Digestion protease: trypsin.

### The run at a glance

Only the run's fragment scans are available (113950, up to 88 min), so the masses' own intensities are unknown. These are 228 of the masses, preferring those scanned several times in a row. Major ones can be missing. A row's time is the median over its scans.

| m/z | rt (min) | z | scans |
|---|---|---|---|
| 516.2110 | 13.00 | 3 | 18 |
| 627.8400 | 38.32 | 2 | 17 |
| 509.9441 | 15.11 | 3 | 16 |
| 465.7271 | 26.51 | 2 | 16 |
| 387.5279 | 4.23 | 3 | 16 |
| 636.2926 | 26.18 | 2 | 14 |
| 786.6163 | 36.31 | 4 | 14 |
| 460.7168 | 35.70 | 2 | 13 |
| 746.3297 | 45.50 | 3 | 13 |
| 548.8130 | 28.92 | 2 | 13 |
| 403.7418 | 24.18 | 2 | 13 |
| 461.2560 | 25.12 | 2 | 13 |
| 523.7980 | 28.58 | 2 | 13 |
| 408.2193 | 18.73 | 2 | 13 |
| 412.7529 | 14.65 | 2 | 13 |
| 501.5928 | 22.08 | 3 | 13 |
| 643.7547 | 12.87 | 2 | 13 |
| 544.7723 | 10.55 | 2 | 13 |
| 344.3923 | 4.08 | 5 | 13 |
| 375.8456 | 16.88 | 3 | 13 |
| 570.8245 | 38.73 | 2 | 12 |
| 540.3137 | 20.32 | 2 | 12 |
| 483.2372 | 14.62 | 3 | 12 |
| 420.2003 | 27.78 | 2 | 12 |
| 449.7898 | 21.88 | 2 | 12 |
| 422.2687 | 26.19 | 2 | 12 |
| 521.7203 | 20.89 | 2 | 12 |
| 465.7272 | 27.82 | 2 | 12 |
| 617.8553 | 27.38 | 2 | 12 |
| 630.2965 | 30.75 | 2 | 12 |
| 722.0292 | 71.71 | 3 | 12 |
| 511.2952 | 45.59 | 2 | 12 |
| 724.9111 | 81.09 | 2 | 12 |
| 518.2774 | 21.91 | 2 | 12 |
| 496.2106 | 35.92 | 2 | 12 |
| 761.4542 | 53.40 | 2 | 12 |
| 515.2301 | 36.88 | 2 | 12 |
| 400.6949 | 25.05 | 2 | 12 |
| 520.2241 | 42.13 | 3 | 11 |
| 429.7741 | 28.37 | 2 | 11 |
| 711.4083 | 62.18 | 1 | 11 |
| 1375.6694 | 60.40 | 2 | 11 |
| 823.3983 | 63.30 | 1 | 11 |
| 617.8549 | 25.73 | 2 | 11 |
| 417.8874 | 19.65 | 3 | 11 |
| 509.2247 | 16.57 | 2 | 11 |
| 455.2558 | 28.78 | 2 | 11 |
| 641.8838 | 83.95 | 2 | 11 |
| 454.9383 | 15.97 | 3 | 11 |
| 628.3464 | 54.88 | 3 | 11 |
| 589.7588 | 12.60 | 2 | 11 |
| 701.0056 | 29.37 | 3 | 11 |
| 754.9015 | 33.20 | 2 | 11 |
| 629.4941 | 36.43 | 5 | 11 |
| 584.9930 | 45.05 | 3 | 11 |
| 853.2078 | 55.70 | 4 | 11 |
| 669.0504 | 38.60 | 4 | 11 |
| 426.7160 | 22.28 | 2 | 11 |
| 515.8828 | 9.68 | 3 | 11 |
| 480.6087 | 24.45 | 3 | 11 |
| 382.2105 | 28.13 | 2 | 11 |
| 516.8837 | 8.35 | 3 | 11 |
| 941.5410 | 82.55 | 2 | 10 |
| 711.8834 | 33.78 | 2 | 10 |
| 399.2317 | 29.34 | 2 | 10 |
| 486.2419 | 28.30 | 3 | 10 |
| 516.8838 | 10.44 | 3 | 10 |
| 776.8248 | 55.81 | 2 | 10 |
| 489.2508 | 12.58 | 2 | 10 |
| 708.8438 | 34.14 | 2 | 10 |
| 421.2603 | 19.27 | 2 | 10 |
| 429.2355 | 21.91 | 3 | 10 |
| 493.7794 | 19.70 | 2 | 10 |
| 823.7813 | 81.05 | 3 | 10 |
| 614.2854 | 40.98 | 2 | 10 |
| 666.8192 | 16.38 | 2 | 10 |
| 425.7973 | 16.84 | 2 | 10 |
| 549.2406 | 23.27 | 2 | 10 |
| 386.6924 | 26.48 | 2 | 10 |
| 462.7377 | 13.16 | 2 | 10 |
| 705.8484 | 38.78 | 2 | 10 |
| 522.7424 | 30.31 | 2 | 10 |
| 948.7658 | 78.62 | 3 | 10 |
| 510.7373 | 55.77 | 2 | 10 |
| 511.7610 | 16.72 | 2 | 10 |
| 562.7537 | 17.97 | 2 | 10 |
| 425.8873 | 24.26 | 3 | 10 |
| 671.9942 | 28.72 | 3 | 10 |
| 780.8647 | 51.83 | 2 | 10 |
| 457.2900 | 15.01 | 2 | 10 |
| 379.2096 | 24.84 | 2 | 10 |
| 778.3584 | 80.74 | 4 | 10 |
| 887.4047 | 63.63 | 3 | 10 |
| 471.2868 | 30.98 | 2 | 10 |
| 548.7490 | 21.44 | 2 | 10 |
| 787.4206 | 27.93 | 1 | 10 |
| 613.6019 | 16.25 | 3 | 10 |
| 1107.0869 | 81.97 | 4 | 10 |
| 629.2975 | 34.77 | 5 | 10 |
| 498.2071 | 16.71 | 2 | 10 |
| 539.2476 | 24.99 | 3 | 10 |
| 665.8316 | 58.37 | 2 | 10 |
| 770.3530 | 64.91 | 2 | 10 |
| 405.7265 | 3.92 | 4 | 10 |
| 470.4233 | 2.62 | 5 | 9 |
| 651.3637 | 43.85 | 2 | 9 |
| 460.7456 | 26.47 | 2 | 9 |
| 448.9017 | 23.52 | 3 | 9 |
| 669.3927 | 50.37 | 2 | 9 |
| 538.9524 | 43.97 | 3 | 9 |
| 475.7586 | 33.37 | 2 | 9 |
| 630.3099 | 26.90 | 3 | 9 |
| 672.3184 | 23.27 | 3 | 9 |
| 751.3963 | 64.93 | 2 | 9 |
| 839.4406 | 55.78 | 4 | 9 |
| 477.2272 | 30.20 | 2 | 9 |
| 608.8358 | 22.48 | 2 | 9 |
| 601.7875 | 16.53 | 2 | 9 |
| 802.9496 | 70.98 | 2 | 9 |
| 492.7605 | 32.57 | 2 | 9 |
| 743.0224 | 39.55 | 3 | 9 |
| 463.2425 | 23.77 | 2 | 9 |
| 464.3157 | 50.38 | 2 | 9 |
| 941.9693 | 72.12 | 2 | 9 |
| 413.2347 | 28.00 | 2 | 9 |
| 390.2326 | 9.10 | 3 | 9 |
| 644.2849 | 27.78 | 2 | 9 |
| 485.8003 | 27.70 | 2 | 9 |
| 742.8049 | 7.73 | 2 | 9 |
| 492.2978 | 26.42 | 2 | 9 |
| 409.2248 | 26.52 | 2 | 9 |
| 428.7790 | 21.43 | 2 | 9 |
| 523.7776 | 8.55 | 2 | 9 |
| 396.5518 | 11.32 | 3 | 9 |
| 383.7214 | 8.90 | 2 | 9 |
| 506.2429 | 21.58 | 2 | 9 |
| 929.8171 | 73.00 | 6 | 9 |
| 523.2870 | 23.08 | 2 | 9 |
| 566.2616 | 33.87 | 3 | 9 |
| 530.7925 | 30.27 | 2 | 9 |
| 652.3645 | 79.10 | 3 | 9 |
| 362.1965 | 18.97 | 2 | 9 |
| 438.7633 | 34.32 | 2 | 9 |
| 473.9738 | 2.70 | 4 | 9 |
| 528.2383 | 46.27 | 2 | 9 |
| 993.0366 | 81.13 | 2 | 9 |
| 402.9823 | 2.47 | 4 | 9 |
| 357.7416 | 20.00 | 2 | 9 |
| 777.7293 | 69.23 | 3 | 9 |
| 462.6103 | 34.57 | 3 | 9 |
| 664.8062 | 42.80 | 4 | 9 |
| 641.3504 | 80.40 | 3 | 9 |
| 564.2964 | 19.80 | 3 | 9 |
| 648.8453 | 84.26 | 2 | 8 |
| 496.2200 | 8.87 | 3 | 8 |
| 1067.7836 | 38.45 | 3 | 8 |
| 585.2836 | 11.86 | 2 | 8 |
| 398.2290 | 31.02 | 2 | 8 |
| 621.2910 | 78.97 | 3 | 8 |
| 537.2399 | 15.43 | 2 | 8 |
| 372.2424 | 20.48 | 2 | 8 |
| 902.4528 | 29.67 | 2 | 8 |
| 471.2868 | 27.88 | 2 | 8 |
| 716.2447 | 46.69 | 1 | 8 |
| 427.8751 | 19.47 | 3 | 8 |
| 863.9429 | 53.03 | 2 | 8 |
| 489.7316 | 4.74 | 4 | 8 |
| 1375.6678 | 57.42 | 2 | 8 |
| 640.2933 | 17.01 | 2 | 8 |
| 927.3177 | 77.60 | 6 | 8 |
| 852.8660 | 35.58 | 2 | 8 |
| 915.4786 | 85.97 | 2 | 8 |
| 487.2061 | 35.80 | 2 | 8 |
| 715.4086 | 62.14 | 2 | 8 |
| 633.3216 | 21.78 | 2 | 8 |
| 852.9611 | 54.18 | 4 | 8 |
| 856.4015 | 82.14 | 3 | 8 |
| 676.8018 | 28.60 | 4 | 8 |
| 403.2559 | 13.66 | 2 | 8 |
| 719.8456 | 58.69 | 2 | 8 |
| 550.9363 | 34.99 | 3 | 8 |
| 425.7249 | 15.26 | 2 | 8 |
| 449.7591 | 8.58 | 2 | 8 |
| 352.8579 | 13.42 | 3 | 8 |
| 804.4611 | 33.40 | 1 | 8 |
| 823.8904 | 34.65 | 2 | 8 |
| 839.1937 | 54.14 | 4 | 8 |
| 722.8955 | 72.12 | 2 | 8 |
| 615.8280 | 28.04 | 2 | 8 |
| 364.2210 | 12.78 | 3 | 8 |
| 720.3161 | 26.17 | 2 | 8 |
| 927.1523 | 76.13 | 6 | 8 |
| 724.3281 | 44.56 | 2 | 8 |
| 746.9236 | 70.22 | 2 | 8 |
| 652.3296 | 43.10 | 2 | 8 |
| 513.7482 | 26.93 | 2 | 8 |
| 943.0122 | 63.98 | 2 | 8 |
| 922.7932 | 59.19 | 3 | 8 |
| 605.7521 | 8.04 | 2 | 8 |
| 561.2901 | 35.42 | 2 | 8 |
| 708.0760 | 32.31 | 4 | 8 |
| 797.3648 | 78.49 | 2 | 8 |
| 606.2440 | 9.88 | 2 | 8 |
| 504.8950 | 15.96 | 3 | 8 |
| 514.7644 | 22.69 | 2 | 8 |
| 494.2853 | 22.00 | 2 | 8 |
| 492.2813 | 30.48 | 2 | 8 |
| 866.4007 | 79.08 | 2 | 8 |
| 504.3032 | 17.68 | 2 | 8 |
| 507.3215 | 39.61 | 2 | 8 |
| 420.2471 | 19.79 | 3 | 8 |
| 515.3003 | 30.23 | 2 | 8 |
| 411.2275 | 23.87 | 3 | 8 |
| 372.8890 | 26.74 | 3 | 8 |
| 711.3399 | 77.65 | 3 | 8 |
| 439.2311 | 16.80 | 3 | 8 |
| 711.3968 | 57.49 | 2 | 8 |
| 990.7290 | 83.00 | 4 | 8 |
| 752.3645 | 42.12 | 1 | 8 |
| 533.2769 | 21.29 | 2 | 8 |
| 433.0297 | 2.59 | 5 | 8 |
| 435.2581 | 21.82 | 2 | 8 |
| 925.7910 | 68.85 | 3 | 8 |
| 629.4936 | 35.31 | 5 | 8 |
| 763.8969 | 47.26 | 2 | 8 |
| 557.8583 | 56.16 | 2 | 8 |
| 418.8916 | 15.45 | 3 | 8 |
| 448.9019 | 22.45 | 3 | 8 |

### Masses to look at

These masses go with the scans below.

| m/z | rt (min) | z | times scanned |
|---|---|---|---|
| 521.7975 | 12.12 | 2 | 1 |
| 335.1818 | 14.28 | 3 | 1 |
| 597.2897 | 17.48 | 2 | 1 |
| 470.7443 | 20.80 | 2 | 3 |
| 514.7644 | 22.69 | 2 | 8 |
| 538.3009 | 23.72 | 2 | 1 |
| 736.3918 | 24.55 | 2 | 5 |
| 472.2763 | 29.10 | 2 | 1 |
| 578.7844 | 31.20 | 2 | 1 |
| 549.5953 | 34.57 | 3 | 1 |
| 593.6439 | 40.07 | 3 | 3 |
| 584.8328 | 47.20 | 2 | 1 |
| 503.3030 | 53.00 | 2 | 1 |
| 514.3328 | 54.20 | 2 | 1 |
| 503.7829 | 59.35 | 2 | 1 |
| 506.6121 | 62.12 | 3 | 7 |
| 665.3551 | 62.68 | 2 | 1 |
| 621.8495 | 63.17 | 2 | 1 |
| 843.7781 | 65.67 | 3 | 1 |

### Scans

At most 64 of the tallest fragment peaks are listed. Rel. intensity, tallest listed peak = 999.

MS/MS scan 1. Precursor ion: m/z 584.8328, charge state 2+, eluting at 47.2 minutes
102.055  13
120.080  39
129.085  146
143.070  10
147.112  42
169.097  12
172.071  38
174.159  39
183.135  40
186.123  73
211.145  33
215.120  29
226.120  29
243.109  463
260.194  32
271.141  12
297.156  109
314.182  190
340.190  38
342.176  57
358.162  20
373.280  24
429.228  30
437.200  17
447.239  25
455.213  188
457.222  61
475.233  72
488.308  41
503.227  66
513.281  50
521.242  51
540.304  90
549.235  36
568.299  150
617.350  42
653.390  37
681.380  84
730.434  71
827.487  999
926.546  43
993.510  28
Peptide call: AGNVPLEDILK
Confidence: high, 99%
Explained peaks: 102.055 is immonium E | 147.112 is y1 | 172.071 is int(GN) | 211.145 is int(PL) | 243.109 is b3 | 260.194 is y2 | 271.141 is int(GNV) | 314.182 is a4 | 342.176 is b4 | 358.162 is int(LED) | 373.280 is y3 | 455.213 is int(PLED) | 488.308 is y4 | 540.304 is y10-H2O++ | 568.299 is int(PLEDI) | 617.350 is y5 | 681.380 is int(PLEDIL) | 730.434 is y6 | 827.487 is y7 | 926.546 is y8

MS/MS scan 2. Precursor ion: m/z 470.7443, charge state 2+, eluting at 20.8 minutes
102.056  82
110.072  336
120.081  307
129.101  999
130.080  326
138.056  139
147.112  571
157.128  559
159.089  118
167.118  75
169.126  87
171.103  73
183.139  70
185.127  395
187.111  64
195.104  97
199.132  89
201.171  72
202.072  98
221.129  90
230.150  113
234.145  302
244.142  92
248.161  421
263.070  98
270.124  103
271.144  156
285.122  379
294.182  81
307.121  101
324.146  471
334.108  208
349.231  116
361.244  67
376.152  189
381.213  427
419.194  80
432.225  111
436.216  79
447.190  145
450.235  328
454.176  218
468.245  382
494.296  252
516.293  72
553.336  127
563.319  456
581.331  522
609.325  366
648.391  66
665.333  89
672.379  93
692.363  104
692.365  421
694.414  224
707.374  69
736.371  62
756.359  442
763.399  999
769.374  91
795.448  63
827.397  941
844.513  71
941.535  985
Peptide call: IAM[Oxidation]DLFSK
Confidence: high, 99%
Explained peaks: 120.081 is immonium F | 129.101 is y1-H2O | 147.112 is y1 | 167.118 is b2-H2O | 185.127 is b2 | 234.145 is y2 | 334.108 is int(AM[Oxidation]D) | 376.152 is int(M[Oxidation]DL) | 381.213 is y3 | 419.194 is a4 | 447.190 is b4 | 494.296 is y4 | 609.325 is y5 | 692.363 is y6-CH4SO | 756.359 is y6 | 763.399 is y7-CH4SO | 827.397 is y7

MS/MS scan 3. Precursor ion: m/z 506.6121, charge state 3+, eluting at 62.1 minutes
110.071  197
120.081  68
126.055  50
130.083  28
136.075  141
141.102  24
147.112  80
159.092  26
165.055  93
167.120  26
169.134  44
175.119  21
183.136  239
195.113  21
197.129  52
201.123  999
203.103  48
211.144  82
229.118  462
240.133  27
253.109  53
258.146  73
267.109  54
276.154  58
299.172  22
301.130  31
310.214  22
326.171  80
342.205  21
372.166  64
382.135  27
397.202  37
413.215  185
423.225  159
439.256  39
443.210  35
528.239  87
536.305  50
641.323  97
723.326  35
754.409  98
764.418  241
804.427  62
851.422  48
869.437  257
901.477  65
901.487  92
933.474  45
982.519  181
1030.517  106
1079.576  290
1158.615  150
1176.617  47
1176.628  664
Peptide call: DLIPPLDILDHEK
Confidence: high, 99%
Explained peaks: 110.071 is immonium H | 147.112 is y1 | 167.120 is int(PP-CO) | 195.113 is int(PP) | 201.123 is a2 | 211.144 is int(IP) | 229.118 is b2 | 258.146 is y2-H2O | 267.109 is int(HE) | 276.154 is y2 | 326.171 is int(PLD) | 342.205 is b3 | 382.135 is int(DHE) | 413.215 is y3 | 423.225 is int(PPLD) | 439.256 is b4 | 528.239 is y4 | 536.305 is b5 | 641.323 is y5 | 754.409 is y6 | 764.418 is b7 | 851.422 is y7-H2O | 869.437 is y7 | 982.519 is y8 | 1079.576 is y9 | 1158.615 is y10-H2O | 1176.628 is y10

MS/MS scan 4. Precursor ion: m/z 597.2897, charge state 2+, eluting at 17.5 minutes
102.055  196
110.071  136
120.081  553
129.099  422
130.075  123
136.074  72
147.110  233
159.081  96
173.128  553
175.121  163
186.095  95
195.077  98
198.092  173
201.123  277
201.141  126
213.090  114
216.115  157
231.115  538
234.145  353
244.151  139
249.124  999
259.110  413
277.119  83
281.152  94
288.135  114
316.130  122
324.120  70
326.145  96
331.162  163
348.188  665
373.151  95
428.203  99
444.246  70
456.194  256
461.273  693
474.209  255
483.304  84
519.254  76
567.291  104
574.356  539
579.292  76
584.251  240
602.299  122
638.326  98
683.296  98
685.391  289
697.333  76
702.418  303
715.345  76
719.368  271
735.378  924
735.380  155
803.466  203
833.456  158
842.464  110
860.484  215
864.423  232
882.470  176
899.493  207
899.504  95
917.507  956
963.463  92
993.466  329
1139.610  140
Peptide call: SLEEPASFASR
Confidence: fairly high, 90%
Explained peaks: 102.055 is immonium E | 120.081 is immonium F | 173.128 is a2 | 175.121 is y1 | 201.123 is b2 | 567.291 is y5 | 638.326 is y6 | 735.378 is y7 | 864.423 is y8 | 993.466 is y9

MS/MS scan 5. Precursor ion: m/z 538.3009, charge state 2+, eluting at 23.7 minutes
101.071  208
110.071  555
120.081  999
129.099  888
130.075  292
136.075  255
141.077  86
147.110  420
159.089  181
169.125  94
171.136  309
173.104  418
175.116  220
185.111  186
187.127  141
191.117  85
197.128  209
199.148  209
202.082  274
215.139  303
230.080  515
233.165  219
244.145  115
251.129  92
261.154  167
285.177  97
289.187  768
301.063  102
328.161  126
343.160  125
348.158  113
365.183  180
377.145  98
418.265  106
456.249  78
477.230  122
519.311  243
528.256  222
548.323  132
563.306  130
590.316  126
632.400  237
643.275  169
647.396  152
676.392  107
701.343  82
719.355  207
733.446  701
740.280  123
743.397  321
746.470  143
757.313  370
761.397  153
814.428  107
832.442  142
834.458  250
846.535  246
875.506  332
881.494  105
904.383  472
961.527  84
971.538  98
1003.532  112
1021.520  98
Peptide call: NDITLTGTLK
Confidence: high, 99%
Explained peaks: 147.110 is y1 | 202.082 is a2 | 230.080 is b2 | 343.160 is b3 | 418.265 is y4 | 519.311 is y5 | 632.400 is y6 | 733.446 is y7 | 846.535 is y8

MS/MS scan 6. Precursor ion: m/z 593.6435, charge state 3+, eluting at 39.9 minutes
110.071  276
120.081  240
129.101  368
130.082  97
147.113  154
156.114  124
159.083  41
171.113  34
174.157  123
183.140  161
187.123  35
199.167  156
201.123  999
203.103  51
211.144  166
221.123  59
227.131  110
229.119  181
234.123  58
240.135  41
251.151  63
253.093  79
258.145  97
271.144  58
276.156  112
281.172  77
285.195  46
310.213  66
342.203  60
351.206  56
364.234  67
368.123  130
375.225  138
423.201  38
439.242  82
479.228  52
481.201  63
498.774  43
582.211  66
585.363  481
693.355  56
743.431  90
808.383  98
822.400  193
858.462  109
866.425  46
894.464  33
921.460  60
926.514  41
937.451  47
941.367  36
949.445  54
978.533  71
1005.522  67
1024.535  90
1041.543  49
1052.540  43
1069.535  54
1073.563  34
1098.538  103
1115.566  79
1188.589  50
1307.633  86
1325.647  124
Peptide call: DILLHDDVDGTPLVEK
Confidence: high, 99%
Explained peaks: 110.071 is immonium H | 129.101 is y1-H2O | 147.113 is y1 | 201.123 is a2 | 211.144 is int(PL) | 229.119 is b2 | 251.151 is int(LH) | 253.093 is int(HD) | 258.145 is y2-H2O | 276.156 is y2 | 310.213 is int(PLV) | 342.203 is b3 | 364.234 is int(LLH) | 368.123 is int(HDD) | 375.225 is y3 | 585.363 is y5 | 743.431 is y7 | 822.400 is b7 | 858.462 is y8

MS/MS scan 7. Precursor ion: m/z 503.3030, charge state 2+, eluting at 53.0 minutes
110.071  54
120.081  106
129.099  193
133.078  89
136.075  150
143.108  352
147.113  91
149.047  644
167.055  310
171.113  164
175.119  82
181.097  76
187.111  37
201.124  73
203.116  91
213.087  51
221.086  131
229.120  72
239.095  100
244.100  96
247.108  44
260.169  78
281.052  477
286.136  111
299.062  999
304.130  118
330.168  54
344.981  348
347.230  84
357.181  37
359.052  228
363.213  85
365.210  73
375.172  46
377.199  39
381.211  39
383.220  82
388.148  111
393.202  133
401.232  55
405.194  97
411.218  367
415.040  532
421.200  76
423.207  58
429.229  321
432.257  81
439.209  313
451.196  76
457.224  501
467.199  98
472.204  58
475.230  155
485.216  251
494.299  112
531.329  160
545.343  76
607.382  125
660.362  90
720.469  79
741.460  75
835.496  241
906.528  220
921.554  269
Peptide call: VADILFSLK
Confidence: fairly high, 90%
Explained peaks: 120.081 is immonium F | 147.113 is y1 | 171.113 is b2 | 286.136 is b3 | 347.230 is y3 | 381.211 is b4-H2O | 494.299 is y4 | 607.382 is y5 | 720.469 is y6 | 835.496 is y7 | 906.528 is y8

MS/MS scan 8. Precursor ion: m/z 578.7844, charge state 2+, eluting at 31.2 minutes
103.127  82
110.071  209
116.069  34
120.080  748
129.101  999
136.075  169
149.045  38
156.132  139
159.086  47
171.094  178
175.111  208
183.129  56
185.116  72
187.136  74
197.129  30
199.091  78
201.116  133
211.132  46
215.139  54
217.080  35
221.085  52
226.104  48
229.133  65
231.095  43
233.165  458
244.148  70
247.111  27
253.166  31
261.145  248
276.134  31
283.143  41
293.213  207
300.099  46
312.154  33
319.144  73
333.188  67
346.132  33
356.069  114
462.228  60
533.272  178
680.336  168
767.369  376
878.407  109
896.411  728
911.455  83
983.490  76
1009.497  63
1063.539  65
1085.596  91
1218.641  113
Peptide call: FLESFAEASR
Confidence: high, 99%
Explained peaks: 120.080 is immonium F | 217.080 is int(ES) | 233.165 is a2 | 333.188 is y3 | 462.228 is y4 | 533.272 is y5 | 680.336 is y6 | 767.369 is y7 | 878.407 is y8-H2O | 896.411 is y8 | 1009.497 is y9

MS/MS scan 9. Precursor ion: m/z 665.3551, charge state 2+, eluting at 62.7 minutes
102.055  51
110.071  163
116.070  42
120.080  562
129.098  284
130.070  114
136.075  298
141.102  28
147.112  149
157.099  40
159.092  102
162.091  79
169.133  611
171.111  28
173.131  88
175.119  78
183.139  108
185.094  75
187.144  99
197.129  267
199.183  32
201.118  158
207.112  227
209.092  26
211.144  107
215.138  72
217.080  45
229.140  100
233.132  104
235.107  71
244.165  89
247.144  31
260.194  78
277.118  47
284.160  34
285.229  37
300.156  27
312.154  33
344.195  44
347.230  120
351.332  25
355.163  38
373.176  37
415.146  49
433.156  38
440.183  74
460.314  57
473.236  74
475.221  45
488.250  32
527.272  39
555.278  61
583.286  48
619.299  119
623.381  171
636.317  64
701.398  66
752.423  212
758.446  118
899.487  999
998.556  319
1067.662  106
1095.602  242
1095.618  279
Peptide call: FSPVFEYLSLK
Confidence: high, 99%
Explained peaks: 102.055 is immonium E | 120.080 is immonium F | 136.075 is immonium Y | 147.112 is y1 | 157.099 is int(SP-CO) | 169.133 is int(PV-CO) | 185.094 is int(SP) | 197.129 is int(PV) | 207.112 is a2 | 235.107 is b2 | 247.144 is int(VF) | 260.194 is y2 | 277.118 is int(FE) | 284.160 is int(SPV) | 344.195 is int(PVF) | 347.230 is y3 | 440.183 is int(FEY) | 460.314 is y4 | 473.236 is int(PVFE) | 623.381 is y5 | 752.423 is y6 | 899.487 is y7 | 998.556 is y8 | 1095.602 is y9

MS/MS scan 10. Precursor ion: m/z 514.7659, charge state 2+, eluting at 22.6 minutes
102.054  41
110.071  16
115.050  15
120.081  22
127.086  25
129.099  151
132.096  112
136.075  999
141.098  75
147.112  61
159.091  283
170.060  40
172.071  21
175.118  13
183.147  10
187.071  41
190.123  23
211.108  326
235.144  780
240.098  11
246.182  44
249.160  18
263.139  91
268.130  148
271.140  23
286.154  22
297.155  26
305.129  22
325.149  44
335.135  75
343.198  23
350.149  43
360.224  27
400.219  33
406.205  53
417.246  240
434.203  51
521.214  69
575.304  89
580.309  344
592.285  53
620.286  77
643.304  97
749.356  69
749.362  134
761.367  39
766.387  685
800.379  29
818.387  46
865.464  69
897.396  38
Peptide call: YVWYGNVK
Confidence: high, 99%
Explained peaks: 136.075 is immonium Y | 147.112 is y1 | 159.091 is immonium W | 172.071 is int(GN) | 235.144 is a2 | 246.182 is y2 | 263.139 is b2 | 271.140 is int(GNV) | 286.154 is int(VW) | 335.135 is int(YGN) | 343.198 is y3-NH3 | 350.149 is int(WY) | 360.224 is y3 | 400.219 is y4-NH3 | 417.246 is y4 | 434.203 is int(YGNV) | 521.214 is int(WYGN) | 580.309 is y5 | 749.362 is y6-NH3 | 766.387 is y6 | 865.464 is y7

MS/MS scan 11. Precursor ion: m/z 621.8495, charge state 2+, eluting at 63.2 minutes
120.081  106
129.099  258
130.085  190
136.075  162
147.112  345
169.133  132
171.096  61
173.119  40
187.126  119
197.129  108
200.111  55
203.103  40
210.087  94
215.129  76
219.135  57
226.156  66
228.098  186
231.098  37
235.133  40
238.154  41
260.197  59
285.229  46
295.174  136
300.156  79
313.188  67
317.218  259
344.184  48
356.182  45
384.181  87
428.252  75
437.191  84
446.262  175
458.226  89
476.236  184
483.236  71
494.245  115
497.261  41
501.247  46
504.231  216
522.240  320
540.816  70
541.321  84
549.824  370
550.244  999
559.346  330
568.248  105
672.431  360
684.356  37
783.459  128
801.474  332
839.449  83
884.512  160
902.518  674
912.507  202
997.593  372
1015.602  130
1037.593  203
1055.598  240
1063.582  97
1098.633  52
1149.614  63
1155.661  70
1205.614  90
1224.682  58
Peptide call: GST[Dehydrated]LTEILEGLK
Confidence: low, 45%
Other contenders: GST[Dehydrated]LTELLEGLK (low, 45%)
Mass alone cannot separate the I and L versions.
Explained peaks under the best match: 130.085 is y1-NH3 | 147.112 is y1 | 169.133 is int(T[Dehydrated]L-CO) | 197.129 is int(T[Dehydrated]L) | 203.103 is int(TE-CO) | 210.087 is b3-H2O | 228.098 is b3 | 231.098 is int(TE) | 260.197 is y2 | 300.156 is int(LEG) | 317.218 is y3 | 344.184 is int(LTE) | 428.252 is y4-H2O | 446.262 is y4 | 540.816 is y10-H2O++ | 541.321 is y10-H2O++ isotope | 549.824 is y10++ | 559.346 is y5 | 672.431 is y6 | 684.356 is b7 | 783.459 is y7-H2O | 801.474 is y7 | 884.512 is y8-H2O | 902.518 is y8 | 997.593 is y9-H2O | 1015.602 is y9 | 1098.633 is y10

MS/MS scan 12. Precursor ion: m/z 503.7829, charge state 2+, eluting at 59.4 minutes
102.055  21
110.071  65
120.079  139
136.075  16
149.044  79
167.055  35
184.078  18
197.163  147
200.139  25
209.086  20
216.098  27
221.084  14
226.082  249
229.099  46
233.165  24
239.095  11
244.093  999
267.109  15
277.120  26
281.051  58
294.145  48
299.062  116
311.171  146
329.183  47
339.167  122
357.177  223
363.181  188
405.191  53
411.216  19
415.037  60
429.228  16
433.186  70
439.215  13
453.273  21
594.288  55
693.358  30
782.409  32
Peptide call: no confident match

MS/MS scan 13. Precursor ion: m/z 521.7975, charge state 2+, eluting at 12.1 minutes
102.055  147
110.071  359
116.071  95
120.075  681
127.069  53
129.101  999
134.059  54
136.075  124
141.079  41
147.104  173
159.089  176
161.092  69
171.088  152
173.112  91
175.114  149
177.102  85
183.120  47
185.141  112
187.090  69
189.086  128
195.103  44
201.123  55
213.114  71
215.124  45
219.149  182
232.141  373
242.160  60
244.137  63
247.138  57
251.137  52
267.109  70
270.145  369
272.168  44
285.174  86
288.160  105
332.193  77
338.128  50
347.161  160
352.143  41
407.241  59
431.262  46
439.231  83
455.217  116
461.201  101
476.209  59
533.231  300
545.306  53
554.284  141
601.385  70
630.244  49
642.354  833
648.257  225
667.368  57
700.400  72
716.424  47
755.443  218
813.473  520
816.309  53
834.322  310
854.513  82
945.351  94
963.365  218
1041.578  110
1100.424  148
Peptide call: STVLPNVQGK
Confidence: high, 99%
Explained peaks: 129.101 is y1-H2O | 161.092 is a2 | 189.086 is b2 | 270.145 is b3-H2O | 288.160 is b3 | 332.193 is y3 | 431.262 is y4 | 439.231 is int(PNVQ) | 545.306 is y5 | 642.354 is y6 | 755.443 is y7 | 854.513 is y8

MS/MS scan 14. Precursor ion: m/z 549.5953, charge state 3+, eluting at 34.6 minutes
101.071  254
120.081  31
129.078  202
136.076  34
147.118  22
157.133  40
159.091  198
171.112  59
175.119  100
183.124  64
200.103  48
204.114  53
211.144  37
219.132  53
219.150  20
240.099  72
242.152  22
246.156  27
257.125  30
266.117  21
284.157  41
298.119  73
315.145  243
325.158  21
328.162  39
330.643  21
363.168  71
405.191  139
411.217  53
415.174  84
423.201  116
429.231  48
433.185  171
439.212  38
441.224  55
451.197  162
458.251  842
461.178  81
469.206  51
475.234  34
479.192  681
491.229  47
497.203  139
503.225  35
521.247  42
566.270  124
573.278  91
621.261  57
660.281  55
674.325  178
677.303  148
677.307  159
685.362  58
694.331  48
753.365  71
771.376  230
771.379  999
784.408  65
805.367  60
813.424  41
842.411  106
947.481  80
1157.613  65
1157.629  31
Peptide call: WQYAQQAPTDPWR
Confidence: high, 99%
Explained peaks: 101.071 is immonium Q | 136.076 is immonium Y | 159.091 is immonium W | 175.119 is y1 | 200.103 is int(AQ) | 257.125 is int(QQ) | 298.119 is b2-NH3 | 315.145 is b2 | 328.162 is int(AQQ) | 363.168 is int(QYA) | 441.224 is y3-NH3 | 458.251 is y3 | 461.178 is b3-NH3 | 491.229 is int(QYAQ) | 573.278 is y4 | 660.281 is b5-NH3 | 674.325 is y5 | 677.303 is b5 | 753.365 is y6-H2O | 771.379 is y6 | 805.367 is b6 | 842.411 is y7

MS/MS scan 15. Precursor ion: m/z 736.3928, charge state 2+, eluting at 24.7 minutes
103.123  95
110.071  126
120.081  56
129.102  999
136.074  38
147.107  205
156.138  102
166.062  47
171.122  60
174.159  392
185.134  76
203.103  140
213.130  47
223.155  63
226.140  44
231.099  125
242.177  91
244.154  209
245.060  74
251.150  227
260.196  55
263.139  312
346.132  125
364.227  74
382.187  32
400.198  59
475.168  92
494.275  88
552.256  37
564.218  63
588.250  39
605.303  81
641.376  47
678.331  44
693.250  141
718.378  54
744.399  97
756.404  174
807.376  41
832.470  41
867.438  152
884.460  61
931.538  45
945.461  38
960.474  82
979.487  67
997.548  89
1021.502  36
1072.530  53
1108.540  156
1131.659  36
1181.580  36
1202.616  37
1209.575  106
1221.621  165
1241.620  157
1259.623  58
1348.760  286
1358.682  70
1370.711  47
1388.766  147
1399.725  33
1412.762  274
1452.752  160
Peptide call: LHLSTIELSSEDK
Confidence: medium, 80%
Explained peaks: 110.071 is immonium H | 129.102 is y1-H2O | 223.155 is a2 | 251.150 is b2 | 678.331 is y6 | 807.376 is y7 | 1021.502 is y9 | 1108.540 is y10 | 1221.621 is y11 | 1358.682 is y12

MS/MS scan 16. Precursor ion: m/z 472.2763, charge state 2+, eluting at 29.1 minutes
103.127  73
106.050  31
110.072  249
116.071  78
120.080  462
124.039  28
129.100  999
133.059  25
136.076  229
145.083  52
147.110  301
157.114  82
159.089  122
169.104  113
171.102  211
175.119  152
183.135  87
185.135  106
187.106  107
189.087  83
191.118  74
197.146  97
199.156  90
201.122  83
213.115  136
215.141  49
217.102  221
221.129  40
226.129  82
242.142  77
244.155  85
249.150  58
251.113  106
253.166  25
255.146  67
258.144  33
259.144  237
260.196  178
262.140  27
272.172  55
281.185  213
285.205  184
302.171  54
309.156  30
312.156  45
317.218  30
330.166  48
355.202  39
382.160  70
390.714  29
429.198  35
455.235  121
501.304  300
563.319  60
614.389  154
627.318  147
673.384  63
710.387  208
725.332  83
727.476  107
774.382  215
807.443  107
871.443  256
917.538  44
Peptide call: TDILPSGLK
Confidence: fairly high, 85%
Explained peaks: 189.087 is a2 | 260.196 is y2 | 302.171 is a3 | 312.156 is b3-H2O | 317.218 is y3 | 330.166 is b3 | 501.304 is y5 | 614.389 is y6 | 727.476 is y7

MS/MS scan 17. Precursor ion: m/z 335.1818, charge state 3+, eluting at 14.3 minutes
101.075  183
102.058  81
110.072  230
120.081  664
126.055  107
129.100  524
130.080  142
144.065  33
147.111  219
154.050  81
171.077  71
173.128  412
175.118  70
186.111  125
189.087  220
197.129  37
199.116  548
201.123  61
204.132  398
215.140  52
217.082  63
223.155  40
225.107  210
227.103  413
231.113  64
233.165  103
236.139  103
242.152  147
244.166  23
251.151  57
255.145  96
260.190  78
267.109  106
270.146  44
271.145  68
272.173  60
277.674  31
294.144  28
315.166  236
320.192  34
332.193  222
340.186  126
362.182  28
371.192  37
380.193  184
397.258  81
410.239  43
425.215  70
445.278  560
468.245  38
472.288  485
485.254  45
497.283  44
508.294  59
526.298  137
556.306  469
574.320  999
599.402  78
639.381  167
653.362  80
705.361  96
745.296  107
Peptide call: SEFLEHLK at M+1
Confidence: medium, 70%
Explained peaks: 110.072 is immonium H | 120.081 is immonium F | 129.100 is y1-H2O | 147.111 is y1 | 189.087 is a2 | 217.082 is b2 | 320.192 is y5++ | 397.258 is y3 | 508.294 is y4-H2O | 526.298 is y4 | 639.381 is y5

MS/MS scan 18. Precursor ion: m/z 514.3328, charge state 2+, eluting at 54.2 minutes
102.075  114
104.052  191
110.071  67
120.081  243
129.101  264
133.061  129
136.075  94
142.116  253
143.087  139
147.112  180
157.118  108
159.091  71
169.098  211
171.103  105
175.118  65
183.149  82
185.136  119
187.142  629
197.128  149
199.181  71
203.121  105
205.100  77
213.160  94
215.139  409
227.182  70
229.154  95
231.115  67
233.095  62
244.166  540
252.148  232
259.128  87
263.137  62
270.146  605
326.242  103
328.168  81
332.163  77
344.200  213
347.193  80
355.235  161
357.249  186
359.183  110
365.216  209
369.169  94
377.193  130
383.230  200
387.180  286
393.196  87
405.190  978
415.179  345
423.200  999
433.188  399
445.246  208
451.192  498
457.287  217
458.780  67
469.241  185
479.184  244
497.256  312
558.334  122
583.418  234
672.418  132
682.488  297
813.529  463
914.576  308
Peptide call: ITMVLILPK
Confidence: high, 99%
Explained peaks: 104.052 is immonium M | 129.101 is y1-H2O | 147.112 is y1 | 187.142 is a2 | 197.128 is b2-H2O | 215.139 is b2 | 244.166 is y2 | 326.242 is int(VLI) | 328.168 is b3-H2O | 332.163 is int(TMV) | 344.200 is int(MVL) | 357.249 is y3 | 445.246 is b4 | 457.287 is int(MVLI) | 558.334 is b5 | 583.418 is y5 | 682.488 is y6 | 813.529 is y7 | 914.576 is y8

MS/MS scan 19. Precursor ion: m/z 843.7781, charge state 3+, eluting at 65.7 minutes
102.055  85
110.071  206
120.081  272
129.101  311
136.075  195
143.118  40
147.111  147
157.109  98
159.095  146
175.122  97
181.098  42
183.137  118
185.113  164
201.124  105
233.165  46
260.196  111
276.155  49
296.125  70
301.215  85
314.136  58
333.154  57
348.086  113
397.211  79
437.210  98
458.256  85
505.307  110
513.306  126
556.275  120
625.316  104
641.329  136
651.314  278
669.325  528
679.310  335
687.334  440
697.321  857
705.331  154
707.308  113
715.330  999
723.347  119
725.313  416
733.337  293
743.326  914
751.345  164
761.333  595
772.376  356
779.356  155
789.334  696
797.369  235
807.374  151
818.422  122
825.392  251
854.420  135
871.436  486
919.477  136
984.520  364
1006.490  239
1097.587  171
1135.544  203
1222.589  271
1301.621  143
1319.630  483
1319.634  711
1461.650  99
Peptide call: VGQELNMVILLPSESTDLNTVEK
Confidence: high, 99%
Explained peaks: 102.055 is immonium E | 129.101 is a2 | 147.111 is y1 | 276.155 is y2 | 296.125 is int(PSE-H2O) | 314.136 is int(PSE) | 458.256 is y4-H2O | 641.329 is b6 | 651.314 is y12-H2O++ | 772.376 is b7 | 818.422 is y7 | 854.420 is b8-NH3 | 871.436 is b8 | 919.477 is y8 | 984.520 is b9 | 1006.490 is y9 | 1097.587 is b10 | 1135.544 is y10 | 1222.589 is y11 | 1301.621 is y12-H2O | 1319.634 is y12

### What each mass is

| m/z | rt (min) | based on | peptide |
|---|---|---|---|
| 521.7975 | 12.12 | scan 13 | STVLPNVQGK |
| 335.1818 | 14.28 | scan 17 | SEFLEHLK at M+1 (uncertain) |
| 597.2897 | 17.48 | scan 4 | SLEEPASFASR |
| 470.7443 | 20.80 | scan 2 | IAM[Oxidation]DLFSK |
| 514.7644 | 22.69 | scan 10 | YVWYGNVK |
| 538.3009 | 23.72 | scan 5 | NDITLTGTLK |
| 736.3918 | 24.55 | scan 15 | LHLSTIELSSEDK (uncertain) |
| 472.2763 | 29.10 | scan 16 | TDILPSGLK |
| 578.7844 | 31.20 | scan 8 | FLESFAEASR |
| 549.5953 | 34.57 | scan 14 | WQYAQQAPTDPWR |
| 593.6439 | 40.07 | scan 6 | DILLHDDVDGTPLVEK |
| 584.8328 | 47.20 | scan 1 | AGNVPLEDILK |
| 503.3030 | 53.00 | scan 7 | VADILFSLK |
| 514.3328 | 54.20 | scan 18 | ITMVLILPK |
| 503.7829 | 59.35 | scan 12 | not assigned |
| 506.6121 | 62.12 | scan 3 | DLIPPLDILDHEK |
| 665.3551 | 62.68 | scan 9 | FSPVFEYLSLK |
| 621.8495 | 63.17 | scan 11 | GST[Dehydrated]LTEILEGLK (I or L uncertain) |
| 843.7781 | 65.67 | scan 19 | VGQELNMVILLPSESTDLNTVEK |